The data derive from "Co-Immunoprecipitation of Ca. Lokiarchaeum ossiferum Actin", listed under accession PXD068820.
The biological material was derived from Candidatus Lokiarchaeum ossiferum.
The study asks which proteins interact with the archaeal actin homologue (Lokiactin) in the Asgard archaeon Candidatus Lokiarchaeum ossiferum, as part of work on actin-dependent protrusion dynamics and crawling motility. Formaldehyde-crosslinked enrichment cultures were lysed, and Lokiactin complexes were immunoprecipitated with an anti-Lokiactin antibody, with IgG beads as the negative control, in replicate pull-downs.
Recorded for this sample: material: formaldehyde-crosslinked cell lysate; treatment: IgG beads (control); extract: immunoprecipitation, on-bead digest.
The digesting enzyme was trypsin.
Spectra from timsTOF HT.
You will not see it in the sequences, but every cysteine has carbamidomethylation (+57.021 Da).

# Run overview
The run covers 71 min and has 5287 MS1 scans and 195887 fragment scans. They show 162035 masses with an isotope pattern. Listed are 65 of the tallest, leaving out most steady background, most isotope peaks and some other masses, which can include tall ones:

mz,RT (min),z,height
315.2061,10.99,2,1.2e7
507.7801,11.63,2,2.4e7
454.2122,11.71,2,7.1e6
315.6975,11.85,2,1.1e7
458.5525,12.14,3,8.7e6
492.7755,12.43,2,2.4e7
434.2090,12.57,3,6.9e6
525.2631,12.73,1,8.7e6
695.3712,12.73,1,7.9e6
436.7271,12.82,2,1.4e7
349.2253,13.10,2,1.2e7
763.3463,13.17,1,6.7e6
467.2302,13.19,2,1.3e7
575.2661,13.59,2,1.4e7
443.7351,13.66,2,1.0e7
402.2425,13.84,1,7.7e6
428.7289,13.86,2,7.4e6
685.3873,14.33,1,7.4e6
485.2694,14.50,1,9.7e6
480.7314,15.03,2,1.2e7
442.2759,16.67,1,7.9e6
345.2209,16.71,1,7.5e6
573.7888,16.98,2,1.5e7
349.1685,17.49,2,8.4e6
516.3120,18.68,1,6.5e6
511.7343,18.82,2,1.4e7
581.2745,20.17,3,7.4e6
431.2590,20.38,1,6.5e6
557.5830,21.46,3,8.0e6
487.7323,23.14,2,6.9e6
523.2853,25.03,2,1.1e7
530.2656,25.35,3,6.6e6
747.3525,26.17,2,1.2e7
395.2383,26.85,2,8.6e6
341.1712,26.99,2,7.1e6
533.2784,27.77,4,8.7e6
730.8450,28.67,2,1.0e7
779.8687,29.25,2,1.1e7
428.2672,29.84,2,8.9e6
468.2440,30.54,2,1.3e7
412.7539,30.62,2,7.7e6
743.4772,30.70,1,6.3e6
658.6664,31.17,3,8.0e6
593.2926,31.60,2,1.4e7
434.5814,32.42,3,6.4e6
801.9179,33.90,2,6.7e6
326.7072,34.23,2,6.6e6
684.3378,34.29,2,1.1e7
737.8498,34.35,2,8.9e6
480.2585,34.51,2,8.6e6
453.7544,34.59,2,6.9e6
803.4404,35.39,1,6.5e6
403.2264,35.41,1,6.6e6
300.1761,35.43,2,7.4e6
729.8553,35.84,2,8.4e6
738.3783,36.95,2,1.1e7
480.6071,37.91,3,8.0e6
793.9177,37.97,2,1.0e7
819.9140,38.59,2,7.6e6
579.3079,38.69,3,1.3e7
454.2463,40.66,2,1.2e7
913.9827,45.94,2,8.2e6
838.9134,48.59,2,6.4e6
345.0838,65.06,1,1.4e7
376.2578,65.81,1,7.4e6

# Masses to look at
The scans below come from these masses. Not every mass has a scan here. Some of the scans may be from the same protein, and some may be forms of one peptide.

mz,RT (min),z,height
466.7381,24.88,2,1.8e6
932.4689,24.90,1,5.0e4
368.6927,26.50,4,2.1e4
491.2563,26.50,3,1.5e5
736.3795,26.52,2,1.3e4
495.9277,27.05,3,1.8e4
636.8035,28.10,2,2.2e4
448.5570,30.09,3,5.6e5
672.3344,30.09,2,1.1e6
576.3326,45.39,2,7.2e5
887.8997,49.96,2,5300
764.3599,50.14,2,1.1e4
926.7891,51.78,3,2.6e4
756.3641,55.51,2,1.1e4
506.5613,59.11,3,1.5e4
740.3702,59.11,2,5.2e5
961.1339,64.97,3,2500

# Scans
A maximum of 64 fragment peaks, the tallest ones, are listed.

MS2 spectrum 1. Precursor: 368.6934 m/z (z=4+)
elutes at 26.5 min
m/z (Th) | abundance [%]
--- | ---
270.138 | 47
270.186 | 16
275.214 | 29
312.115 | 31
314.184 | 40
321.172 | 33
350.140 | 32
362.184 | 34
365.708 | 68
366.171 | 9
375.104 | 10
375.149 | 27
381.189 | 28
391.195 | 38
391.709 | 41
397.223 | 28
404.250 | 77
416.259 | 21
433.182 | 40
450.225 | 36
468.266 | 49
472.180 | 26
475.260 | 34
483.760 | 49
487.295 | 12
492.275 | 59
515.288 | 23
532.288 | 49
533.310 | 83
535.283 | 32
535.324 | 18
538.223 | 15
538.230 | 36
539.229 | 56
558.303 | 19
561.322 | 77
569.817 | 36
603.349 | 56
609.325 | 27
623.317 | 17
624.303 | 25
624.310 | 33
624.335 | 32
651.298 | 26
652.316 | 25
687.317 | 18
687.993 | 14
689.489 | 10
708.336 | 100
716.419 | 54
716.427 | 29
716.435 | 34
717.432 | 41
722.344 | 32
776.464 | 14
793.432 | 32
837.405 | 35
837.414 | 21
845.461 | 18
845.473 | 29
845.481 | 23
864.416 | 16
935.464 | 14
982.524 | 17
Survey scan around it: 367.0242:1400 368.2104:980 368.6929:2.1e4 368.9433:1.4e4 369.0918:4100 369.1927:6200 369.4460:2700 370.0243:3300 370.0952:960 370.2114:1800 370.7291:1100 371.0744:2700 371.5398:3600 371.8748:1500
Likeliest peptide: AFDGVHELAQEKK
Certainty: 90%
Could also be: nothing close
Fragment assignments: 404.250 (y3+), 603.349 (y5+), 716.427 (y6+), 845.473 (y7+), 982.524 (y8+), 569.817 (y10++), 515.288 (y4-NH3+)

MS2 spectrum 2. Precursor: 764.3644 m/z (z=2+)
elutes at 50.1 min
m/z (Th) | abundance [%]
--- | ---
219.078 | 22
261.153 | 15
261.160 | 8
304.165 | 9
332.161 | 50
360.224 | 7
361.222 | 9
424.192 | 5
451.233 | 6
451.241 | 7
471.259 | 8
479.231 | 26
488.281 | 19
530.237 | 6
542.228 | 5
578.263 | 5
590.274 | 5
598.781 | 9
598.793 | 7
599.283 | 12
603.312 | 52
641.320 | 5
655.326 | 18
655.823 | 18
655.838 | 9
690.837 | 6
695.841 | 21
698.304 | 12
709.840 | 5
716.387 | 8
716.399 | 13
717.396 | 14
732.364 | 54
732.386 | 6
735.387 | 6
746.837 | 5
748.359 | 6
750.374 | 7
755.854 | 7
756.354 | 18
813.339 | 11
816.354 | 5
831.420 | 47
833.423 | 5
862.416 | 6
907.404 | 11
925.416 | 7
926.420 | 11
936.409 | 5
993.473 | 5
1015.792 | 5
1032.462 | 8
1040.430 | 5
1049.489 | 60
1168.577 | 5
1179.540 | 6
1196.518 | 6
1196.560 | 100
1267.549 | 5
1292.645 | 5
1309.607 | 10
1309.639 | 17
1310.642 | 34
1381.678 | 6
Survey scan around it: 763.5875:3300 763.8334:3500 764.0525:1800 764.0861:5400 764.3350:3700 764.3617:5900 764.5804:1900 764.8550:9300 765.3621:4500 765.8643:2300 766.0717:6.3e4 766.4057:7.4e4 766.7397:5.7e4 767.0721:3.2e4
Likeliest peptide: M[+15.9949]ALFW[+31.9898]DLDQVNK
Certainty: 90%
Could also be: nothing close
Fragment assignments: 261.153 (y2+), 360.224 (y3+), 488.281 (y4+), 603.312 (y5+), 716.399 (y6+), 831.420 (y7+), 1049.489 (y8+), 1196.560 (y9+), 598.781 (y9++), 1309.639 (y10+), 655.326 (y10++), 690.837 (y11++), 219.078 (b2+), 332.161 (b3+), 479.231 (b4+), 925.416 (b7+), 1040.430 (b8+), 1267.549 (b10+), 471.259 (y4-NH3+), 1032.462 (y8-NH3+), 1179.540 (y9-NH3+), 590.274 (y9-NH3++), 907.404 (b7-H2O+), 304.165 (a3+), 451.233 (a4+), 732.364 (precursor-CH4SO++), 755.854 (precursor-NH3++), 261.160 (int. LF), 599.283 (y9++ isotope), 655.823 (y10++ isotope)

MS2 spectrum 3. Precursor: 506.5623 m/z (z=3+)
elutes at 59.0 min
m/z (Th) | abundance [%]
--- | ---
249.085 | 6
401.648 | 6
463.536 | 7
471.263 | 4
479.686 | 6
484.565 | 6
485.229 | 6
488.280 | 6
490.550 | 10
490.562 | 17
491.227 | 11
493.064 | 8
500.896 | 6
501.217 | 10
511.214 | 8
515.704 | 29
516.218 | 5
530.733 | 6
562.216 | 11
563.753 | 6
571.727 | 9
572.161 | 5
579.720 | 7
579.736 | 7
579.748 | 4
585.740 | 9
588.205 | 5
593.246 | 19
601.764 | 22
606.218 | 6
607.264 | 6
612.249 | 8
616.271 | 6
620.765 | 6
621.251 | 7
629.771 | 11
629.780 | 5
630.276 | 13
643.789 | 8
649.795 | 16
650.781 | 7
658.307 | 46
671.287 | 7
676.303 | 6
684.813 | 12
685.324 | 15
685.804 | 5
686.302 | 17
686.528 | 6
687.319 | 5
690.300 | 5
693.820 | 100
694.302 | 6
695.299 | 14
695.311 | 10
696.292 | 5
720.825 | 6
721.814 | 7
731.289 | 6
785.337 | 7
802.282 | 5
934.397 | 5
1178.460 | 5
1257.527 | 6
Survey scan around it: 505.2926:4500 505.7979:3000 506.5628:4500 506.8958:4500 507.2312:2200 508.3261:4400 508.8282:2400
Likeliest peptide: MALFWDLDQVNK with a calcium ion in place of two protons (+37.947 Da); the site is not settled
Certainty: 90%
Could also be: nothing close
Fragment assignments: 488.280 (y4+), 601.764 (y9++), 658.307 (y10++), 693.820 (y11++), 802.282 (b6+), 1257.527 (b10+), 471.263 (y4-NH3+), 593.246 (y9-NH3++), 649.795 (y10-NH3++), 684.813 (y11-H2O++), 500.896 (precursor-NH3+++)

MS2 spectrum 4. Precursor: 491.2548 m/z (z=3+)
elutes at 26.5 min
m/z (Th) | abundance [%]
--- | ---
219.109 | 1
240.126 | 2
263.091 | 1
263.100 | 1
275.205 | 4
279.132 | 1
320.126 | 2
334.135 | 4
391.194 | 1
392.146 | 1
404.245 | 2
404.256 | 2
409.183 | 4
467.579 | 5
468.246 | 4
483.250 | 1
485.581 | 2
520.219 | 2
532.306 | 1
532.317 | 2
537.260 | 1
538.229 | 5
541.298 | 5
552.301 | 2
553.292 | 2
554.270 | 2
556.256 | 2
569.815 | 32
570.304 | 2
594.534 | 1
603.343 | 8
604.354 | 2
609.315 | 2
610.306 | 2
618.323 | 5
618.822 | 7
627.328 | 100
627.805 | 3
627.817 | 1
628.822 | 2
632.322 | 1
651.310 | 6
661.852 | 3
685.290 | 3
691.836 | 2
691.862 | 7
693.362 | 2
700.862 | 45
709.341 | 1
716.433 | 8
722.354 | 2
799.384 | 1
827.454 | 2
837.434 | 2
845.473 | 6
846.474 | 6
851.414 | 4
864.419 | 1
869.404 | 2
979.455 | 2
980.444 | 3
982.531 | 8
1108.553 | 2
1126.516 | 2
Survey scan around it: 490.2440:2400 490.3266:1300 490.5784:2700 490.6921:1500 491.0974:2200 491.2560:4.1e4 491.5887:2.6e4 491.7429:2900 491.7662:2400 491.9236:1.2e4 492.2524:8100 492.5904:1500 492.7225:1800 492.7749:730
The same neutral mass as scan 1, at another charge and at about the same time. Shared peaks include scan 1's y3+, y5+, y6+, y7+, y8+ and y10++.
Likeliest peptide: AFDGVHELAQEKK
Certainty: 99%
Could also be: nothing close
Fragment assignments: 275.205 (y2+), 404.245 (y3+), 532.306 (y4+), 603.343 (y5+), 716.433 (y6+), 845.473 (y7+), 982.531 (y8+), 541.298 (y9++), 569.815 (y10++), 627.328 (y11++), 700.862 (y12++), 219.109 (b2+), 334.135 (b3+), 869.404 (b8+), 827.454 (y7-H2O+), 483.250 (y8-NH3++), 618.323 (y11-H2O++), 618.822 (y11-NH3++), 691.862 (y12-H2O++), 851.414 (b8-H2O+), 485.581 (precursor-NH3+++), 263.100 (int. FD), 409.183 (int. DGVH), 846.474 (y7+ isotope)

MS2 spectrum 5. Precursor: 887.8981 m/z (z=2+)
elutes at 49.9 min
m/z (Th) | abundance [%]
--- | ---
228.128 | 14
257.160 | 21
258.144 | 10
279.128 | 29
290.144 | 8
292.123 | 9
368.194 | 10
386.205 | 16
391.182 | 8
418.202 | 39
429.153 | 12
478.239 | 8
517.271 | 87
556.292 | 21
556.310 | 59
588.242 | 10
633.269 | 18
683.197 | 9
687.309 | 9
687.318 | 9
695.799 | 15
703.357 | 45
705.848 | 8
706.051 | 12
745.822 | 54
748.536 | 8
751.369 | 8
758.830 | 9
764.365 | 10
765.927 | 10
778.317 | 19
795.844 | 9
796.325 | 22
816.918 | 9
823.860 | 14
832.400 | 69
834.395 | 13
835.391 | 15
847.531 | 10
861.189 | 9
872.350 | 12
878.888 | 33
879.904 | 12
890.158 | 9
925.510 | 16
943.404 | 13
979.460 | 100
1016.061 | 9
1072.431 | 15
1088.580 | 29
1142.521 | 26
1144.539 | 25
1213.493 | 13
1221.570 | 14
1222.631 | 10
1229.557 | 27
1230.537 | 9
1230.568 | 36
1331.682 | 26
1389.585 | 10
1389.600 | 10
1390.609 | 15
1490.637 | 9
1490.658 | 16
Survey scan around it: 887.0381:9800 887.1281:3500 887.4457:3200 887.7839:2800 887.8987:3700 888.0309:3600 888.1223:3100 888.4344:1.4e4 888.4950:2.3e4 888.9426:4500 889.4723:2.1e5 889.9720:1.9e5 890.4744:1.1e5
Likeliest peptide: AGGVTCSYFEWVQDR
Certainty: 99%
Could also be: nothing close
Fragment assignments: 290.144 (y2+), 418.202 (y3+), 517.271 (y4+), 703.357 (y5+), 832.400 (y6+), 979.460 (y7+), 1142.521 (y8+), 1229.557 (y9+), 1389.585 (y10+), 1490.637 (y11+), 745.822 (y11++), 823.860 (y13++), 386.205 (b5+), 633.269 (b7+), 796.325 (b8+), 943.404 (b9+), 1072.431 (b10+), 368.194 (b5-H2O+), 778.317 (b8-H2O+), 878.888 (precursor-H2O++), 258.144 (int. GVT), 1230.568 (y9+ isotope)

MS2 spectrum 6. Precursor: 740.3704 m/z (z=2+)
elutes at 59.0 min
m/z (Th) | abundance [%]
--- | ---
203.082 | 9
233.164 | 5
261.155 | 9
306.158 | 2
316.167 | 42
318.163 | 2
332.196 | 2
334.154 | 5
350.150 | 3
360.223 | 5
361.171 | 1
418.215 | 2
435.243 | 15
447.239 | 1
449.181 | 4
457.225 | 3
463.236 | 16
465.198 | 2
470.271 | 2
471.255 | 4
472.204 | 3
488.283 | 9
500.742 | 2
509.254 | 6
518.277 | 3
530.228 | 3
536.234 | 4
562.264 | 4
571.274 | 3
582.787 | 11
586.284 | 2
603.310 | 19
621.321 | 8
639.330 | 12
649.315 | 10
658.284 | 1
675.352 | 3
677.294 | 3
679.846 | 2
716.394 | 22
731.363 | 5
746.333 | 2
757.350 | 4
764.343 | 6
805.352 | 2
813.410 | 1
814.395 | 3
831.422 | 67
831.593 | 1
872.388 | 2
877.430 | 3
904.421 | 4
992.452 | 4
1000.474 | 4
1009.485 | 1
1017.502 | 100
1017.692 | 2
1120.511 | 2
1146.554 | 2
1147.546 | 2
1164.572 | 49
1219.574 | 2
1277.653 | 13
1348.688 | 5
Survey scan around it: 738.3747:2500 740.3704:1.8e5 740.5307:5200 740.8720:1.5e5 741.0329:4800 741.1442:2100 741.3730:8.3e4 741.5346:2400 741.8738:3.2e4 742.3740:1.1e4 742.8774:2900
Against scan 3, the neutral mass is about 37.94 Da lighter. The peaks in common include that scan's y4+. Moved by the same mass, divided by the ion's charge: scan 3's b6+ to 764.343, b10+ to 1219.574, y9++ to 582.787, y10++ to 639.330.
Likeliest peptide: MALFWDLDQVNK
Certainty: 99%
Could also be: nothing close
Fragment assignments: 261.155 (y2+), 360.223 (y3+), 488.283 (y4+), 603.310 (y5+), 716.394 (y6+), 831.422 (y7+), 1017.502 (y8+), 509.254 (y8++), 1164.572 (y9+), 582.787 (y9++), 1277.653 (y10+), 639.330 (y10++), 1348.688 (y11+), 203.082 (b2+), 316.167 (b3+), 463.236 (b4+), 649.315 (b5+), 764.343 (b6+), 877.430 (b7+), 992.452 (b8+), 1120.511 (b9+), 1219.574 (b10+), 470.271 (y4-H2O+), 471.255 (y4-NH3+), 586.284 (y5-NH3+), 813.410 (y7-H2O+), 814.395 (y7-NH3+), 1000.474 (y8-NH3+), 500.742 (y8-NH3++), 1146.554 (y9-H2O+), 1147.546 (y9-NH3+), 746.333 (b6-H2O+), 435.243 (a4+), 621.321 (a5+), 731.363 (precursor-H2O++), 306.158 (int. FW-CO), 332.196 (int. ALF), 334.154 (int. FW), 447.239 (int. LFW), 449.181 (int. FWD), 472.204 (int. DLDQ), 518.277 (int. ALFW), 530.228 (int. WDLD), 562.264 (int. LFWD)

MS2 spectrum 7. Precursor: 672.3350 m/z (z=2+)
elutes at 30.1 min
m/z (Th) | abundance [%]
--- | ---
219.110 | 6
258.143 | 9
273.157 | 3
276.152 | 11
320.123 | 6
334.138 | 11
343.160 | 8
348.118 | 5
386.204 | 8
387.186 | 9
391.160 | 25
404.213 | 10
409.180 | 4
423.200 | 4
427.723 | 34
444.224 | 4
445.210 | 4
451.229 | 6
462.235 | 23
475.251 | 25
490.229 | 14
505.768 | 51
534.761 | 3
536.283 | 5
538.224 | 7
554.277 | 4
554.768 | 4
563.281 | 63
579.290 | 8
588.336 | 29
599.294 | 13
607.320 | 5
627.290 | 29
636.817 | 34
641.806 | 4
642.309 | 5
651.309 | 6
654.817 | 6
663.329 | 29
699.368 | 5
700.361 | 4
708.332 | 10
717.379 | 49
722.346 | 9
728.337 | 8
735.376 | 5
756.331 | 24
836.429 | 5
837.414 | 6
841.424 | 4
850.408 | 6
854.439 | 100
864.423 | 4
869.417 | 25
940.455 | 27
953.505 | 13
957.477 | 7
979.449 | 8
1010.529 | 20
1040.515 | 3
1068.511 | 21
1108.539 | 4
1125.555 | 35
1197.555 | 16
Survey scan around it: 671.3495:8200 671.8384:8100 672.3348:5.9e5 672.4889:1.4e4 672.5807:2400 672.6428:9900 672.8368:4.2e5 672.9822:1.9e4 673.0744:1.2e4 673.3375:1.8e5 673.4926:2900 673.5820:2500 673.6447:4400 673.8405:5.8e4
Against scan 4, the neutral mass is about 128.09 Da lighter. The peaks in common include that scan's b2+, b3+ and b8+. Shifted by that mass: scan 4's y4+ to 404.213 (y3+ here), y5+ to 475.251 (y4+ here), y6+ to 588.336 (y5+ here), y7+ to 717.379 (y6+ here), y8+ to 854.439 (y7+ here).
Likeliest peptide: AFDGVHELAQEK
Certainty: 99%
Could also be: nothing close
Fragment assignments: 404.213 (y3+), 475.251 (y4+), 588.336 (y5+), 717.379 (y6+), 854.439 (y7+), 427.723 (y7++), 953.505 (y8+), 1010.529 (y9+), 505.768 (y9++), 1125.555 (y10+), 563.281 (y10++), 636.817 (y11++), 219.110 (b2+), 334.138 (b3+), 391.160 (b4+), 490.229 (b5+), 627.290 (b6+), 756.331 (b7+), 869.417 (b8+), 940.455 (b9+), 1068.511 (b10+), 534.761 (b10++), 1197.555 (b11+), 258.143 (y2-H2O+), 386.204 (y3-H2O+), 387.186 (y3-NH3+), 699.368 (y6-H2O+), 836.429 (y7-H2O+), 837.414 (y7-NH3+), 554.277 (y10-H2O++), 554.768 (y10-NH3++), 462.235 (a5+), 599.294 (a6+), 728.337 (a7+), 841.424 (a8+), 1040.515 (a10+), 663.329 (precursor-H2O++), 320.123 (int. FDG), 409.180 (int. DGVH), 423.200 (int. GVHE), 451.229 (int. HELA)

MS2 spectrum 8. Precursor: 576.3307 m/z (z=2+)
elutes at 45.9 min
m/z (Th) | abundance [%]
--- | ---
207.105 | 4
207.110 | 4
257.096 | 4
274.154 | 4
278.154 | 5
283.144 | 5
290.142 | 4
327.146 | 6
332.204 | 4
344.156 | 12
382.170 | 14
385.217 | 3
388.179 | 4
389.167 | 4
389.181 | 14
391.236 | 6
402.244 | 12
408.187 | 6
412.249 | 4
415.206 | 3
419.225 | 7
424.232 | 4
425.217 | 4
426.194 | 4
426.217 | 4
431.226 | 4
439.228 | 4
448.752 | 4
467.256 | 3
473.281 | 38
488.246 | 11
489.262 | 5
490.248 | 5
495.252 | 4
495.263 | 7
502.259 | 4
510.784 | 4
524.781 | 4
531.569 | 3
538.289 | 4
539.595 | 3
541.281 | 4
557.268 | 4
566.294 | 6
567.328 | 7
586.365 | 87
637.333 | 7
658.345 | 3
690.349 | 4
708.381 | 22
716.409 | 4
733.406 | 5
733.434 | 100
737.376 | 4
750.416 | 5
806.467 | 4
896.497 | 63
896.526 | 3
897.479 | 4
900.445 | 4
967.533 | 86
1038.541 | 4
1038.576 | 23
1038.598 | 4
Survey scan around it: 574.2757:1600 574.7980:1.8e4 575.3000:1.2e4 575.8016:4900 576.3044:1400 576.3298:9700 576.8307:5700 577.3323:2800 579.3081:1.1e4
Likeliest peptide: LAAYFIAVQR
Certainty: 99%
Could also be: nothing close
Fragment assignments: 402.244 (y3+), 473.281 (y4+), 586.365 (y5+), 733.434 (y6+), 896.497 (y7+), 448.752 (y7++), 967.533 (y8+), 1038.576 (y9+), 419.225 (b4+), 566.294 (b5+), 750.416 (b7+), 385.217 (y3-NH3+), 716.409 (y6-NH3+), 391.236 (a4+), 567.328 (precursor-H2O++)

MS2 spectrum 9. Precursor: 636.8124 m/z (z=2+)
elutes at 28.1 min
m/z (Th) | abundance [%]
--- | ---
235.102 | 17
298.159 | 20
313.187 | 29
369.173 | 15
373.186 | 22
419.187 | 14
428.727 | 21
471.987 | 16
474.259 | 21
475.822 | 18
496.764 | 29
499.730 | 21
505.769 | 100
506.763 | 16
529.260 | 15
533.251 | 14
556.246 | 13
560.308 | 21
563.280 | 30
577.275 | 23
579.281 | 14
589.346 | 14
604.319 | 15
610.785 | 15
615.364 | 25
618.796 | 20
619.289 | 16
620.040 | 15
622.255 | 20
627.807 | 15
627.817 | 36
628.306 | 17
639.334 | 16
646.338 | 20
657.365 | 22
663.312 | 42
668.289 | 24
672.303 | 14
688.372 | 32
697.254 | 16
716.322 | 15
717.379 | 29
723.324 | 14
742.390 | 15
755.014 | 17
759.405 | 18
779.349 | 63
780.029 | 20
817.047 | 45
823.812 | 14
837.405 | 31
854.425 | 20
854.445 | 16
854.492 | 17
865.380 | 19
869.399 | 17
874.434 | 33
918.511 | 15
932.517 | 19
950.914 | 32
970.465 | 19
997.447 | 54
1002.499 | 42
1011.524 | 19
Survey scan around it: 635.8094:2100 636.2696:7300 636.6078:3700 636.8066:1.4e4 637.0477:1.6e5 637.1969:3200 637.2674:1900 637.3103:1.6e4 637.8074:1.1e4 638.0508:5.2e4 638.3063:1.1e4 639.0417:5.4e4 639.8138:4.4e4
Compared with scan 7, this peptide measures about 71.05 Da lighter. Shared peaks include scan 7's y6+, y7+, y9++ and y10++. Moved by the same mass: scan 7's b5+ to 419.187 (b4+ here), b6+ to 556.246 (b5+ here), b9+ to 869.399 (b8+ here).
Likeliest peptide: FDGVHELAQEK
Certainty: 95%
Could also be: nothing close
Fragment assignments: 717.379 (y6+), 854.445 (y7+), 505.769 (y9++), 563.280 (y10++), 419.187 (b4+), 556.246 (b5+), 869.399 (b8+), 837.405 (y7-NH3+), 496.764 (y9-H2O++), 627.807 (precursor-H2O++), 628.306 (precursor-NH3++), 313.187 (int. LAQ)

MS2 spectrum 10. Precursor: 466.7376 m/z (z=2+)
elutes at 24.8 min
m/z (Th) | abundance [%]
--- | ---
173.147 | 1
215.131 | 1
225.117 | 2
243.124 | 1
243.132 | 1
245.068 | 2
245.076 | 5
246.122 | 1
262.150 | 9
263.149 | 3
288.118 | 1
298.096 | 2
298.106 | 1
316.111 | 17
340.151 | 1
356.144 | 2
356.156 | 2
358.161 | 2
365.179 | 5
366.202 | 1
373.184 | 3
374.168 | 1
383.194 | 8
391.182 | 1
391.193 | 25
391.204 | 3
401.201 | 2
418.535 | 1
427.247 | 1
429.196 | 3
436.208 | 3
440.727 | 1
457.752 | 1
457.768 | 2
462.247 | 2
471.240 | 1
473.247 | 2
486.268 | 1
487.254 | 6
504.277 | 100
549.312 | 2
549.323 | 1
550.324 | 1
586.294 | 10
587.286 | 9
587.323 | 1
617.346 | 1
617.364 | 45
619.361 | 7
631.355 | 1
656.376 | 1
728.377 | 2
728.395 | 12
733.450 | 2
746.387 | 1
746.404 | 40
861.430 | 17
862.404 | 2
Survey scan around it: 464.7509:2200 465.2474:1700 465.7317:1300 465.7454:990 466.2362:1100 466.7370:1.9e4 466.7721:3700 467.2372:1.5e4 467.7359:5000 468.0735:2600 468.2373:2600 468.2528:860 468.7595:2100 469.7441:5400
Likeliest peptide: ADEILESR
Certainty: 99%
Could also be: nothing close
Fragment assignments: 262.150 (y2+), 391.193 (y3+), 504.277 (y4+), 617.364 (y5+), 746.404 (y6+), 861.430 (y7+), 316.111 (b3+), 429.196 (b4+), 373.184 (y3-H2O+), 374.168 (y3-NH3+), 486.268 (y4-H2O+), 487.254 (y4-NH3+), 728.395 (y6-H2O+), 298.106 (b3-H2O+), 288.118 (a3+), 401.201 (a4+), 243.132 (int. EI), 245.076 (int. DE), 340.151 (int. DEI-H2O), 358.161 (int. DEI)

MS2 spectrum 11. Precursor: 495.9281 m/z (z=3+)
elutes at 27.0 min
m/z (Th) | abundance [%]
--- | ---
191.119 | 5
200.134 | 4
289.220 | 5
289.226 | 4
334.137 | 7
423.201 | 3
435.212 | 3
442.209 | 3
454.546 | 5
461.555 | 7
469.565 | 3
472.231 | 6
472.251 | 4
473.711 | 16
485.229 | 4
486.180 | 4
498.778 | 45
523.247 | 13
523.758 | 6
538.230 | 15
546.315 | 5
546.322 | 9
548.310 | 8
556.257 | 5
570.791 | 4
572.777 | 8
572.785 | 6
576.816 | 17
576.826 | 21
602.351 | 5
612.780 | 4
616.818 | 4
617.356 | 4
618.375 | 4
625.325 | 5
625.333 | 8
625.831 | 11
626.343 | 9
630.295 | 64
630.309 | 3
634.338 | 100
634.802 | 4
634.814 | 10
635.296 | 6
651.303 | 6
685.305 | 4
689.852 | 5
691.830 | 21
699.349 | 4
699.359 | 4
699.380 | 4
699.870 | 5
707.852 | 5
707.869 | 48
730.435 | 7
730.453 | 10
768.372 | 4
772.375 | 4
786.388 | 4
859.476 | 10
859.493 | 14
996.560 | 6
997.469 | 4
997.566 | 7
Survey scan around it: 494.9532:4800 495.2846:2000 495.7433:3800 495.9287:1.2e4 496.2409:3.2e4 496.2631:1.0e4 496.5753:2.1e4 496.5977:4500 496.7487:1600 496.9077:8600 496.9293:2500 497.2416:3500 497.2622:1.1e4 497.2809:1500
Against scan 1, this peptide measures about 14.02 Da heavier. Moved by the same mass, divided by the ion's charge: scan 1's y5+ to 617.356, y6+ to 730.453, y7+ to 859.493, y8+ to 996.560, y10++ to 576.826.
Likeliest peptide: AFDGVHELAQEK[+14.0157]K
Certainty: 75%
Could also be: AFDGVHELAQEKK[+14.0157] (5%); AFDGVHELAQE[+14.0157]KK (5%)
Fragment assignments under the best match: 289.226 (y2+), 546.322 (y4+), 617.356 (y5+), 730.453 (y6+), 859.493 (y7+), 996.560 (y8+), 498.778 (y8++), 548.310 (y9++), 576.826 (y10++), 634.338 (y11++), 707.869 (y12++), 472.251 (y12+++), 334.137 (b3+), 435.212 (b8++), 625.333 (y11-H2O++), 625.831 (y11-NH3++), 699.359 (y12-NH3++), 191.119 (a2+), 423.201 (int. GVHE), 997.566 (y8+ isotope)

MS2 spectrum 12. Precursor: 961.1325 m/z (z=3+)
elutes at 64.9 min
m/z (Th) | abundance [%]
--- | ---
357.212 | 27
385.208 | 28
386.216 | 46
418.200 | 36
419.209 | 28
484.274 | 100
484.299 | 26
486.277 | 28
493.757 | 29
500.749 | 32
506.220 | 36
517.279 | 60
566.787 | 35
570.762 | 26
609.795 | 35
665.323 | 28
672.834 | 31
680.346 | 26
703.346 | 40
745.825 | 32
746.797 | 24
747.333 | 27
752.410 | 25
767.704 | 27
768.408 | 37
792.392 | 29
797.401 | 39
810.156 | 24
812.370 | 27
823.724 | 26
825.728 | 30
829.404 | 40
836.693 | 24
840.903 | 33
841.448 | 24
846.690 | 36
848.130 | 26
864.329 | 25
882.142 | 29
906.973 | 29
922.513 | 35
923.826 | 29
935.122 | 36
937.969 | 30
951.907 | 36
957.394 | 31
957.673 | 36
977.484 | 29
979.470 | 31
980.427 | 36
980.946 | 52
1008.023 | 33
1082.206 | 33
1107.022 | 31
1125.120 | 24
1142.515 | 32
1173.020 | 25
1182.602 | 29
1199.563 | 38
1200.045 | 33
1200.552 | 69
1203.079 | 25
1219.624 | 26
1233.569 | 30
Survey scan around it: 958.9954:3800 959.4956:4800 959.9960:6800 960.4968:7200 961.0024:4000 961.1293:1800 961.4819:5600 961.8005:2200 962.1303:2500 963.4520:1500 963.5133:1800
Compared with scan 5, this peptide measures about 1106.59 Da heavier. The peaks in common include scan 5's y3+, y4+, y5+, y7+, y8+ and y11++.
Likeliest peptide: GIDVVPDILANAGGVTCSYFEWVQDR
Certainty: 90%
Could also be: nothing close
Fragment assignments: 418.200 (y3+), 517.279 (y4+), 703.346 (y5+), 979.470 (y7+), 1142.515 (y8+), 745.825 (y11++), 980.427 (y17++), 1199.563 (y21++), 385.208 (b4+), 484.274 (b5+), 922.513 (b9+), 357.212 (a4+)

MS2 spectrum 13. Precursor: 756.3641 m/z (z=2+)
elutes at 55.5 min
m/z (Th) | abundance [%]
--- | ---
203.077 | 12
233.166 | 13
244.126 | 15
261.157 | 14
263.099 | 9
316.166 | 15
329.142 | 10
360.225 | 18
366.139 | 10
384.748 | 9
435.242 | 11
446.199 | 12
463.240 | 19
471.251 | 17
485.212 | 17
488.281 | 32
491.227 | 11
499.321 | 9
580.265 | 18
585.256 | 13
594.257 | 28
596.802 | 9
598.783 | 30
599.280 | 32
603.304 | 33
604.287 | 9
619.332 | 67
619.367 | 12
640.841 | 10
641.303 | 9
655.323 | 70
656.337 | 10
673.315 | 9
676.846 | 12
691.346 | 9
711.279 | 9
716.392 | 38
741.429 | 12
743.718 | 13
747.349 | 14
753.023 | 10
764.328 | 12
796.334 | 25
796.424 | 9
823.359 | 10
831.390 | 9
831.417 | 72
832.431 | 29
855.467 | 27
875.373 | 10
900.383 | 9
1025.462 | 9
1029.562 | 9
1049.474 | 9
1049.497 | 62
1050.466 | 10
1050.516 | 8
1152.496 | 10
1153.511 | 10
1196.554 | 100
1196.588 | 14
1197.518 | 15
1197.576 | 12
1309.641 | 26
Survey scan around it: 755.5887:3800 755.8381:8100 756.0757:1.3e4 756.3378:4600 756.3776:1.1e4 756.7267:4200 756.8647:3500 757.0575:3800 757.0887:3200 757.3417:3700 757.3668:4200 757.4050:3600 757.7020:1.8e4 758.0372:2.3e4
Against scan 2, this peptide measures about 16.00 Da lighter. Recurring here: scan 2's y5+, y6+, y7+, y8+, y9+, y9++, y10+ and y10++. Shifted by that mass: scan 2's b3+ to 316.166, b4+ to 463.240.
Likeliest peptide: MALFW[+31.9898]DLDQVNK
Certainty: 90%
Could also be: nothing close
Fragment assignments: 261.157 (y2+), 360.225 (y3+), 488.281 (y4+), 603.304 (y5+), 716.392 (y6+), 831.417 (y7+), 1049.497 (y8+), 1196.554 (y9+), 598.783 (y9++), 1309.641 (y10+), 655.323 (y10++), 316.166 (b3+), 463.240 (b4+), 796.334 (b6+), 1152.496 (b9+), 244.126 (y2-NH3+), 471.251 (y4-NH3+), 435.242 (a4+), 747.349 (precursor-H2O++), 594.257 (int. LFW[+31.9898]D), 599.280 (y9++ isotope)

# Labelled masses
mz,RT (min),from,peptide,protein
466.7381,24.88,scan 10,ADEILESR,Glutamate dehydrogenase (A0ABY6HZ48)
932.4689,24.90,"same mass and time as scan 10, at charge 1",ADEILESR,Glutamate dehydrogenase (A0ABY6HZ48)
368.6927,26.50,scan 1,AFDGVHELAQEKK,Glutamate dehydrogenase (A0ABY6HZ48)
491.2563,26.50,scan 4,AFDGVHELAQEKK,Glutamate dehydrogenase (A0ABY6HZ48)
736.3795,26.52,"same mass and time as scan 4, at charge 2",AFDGVHELAQEKK,Glutamate dehydrogenase (A0ABY6HZ48)
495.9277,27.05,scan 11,AFDGVHELAQEK[+14.0157]K (site uncertain),Glutamate dehydrogenase (A0ABY6HZ48)
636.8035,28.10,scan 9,FDGVHELAQEK,Glutamate dehydrogenase (A0ABY6HZ48)
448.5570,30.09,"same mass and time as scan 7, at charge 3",AFDGVHELAQEK,Glutamate dehydrogenase (A0ABY6HZ48)
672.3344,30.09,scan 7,AFDGVHELAQEK,Glutamate dehydrogenase (A0ABY6HZ48)
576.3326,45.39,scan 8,LAAYFIAVQR,Glutamate dehydrogenase (A0ABY6HZ48)
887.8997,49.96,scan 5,AGGVTCSYFEWVQDR,Glutamate dehydrogenase (A0ABY6HZ48)
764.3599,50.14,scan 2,M[+15.9949]ALFW[+31.9898]DLDQVNK,Glutamate dehydrogenase (A0ABY6HZ48)
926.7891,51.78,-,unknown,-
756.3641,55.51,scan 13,MALFW[+31.9898]DLDQVNK,Glutamate dehydrogenase (A0ABY6HZ48)
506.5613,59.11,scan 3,"MALFWDLDQVNK and a calcium ion in place of two protons (+37.947 Da), position not fixed by the fragments",Glutamate dehydrogenase (A0ABY6HZ48)
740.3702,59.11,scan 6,MALFWDLDQVNK,Glutamate dehydrogenase (A0ABY6HZ48)
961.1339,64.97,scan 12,GIDVVPDILANAGGVTCSYFEWVQDR,Glutamate dehydrogenase (A0ABY6HZ48)

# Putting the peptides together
- Scans 1, 2, 3, 4, 5, 6, 7, 8, 9, 10, 11, 12 and 13: 8 peptides of Glutamate dehydrogenase (NEF87_004432, A0ABY6HZ48). These scans cover residues 326-371, 380-392 and 397-406 of its 418 residues.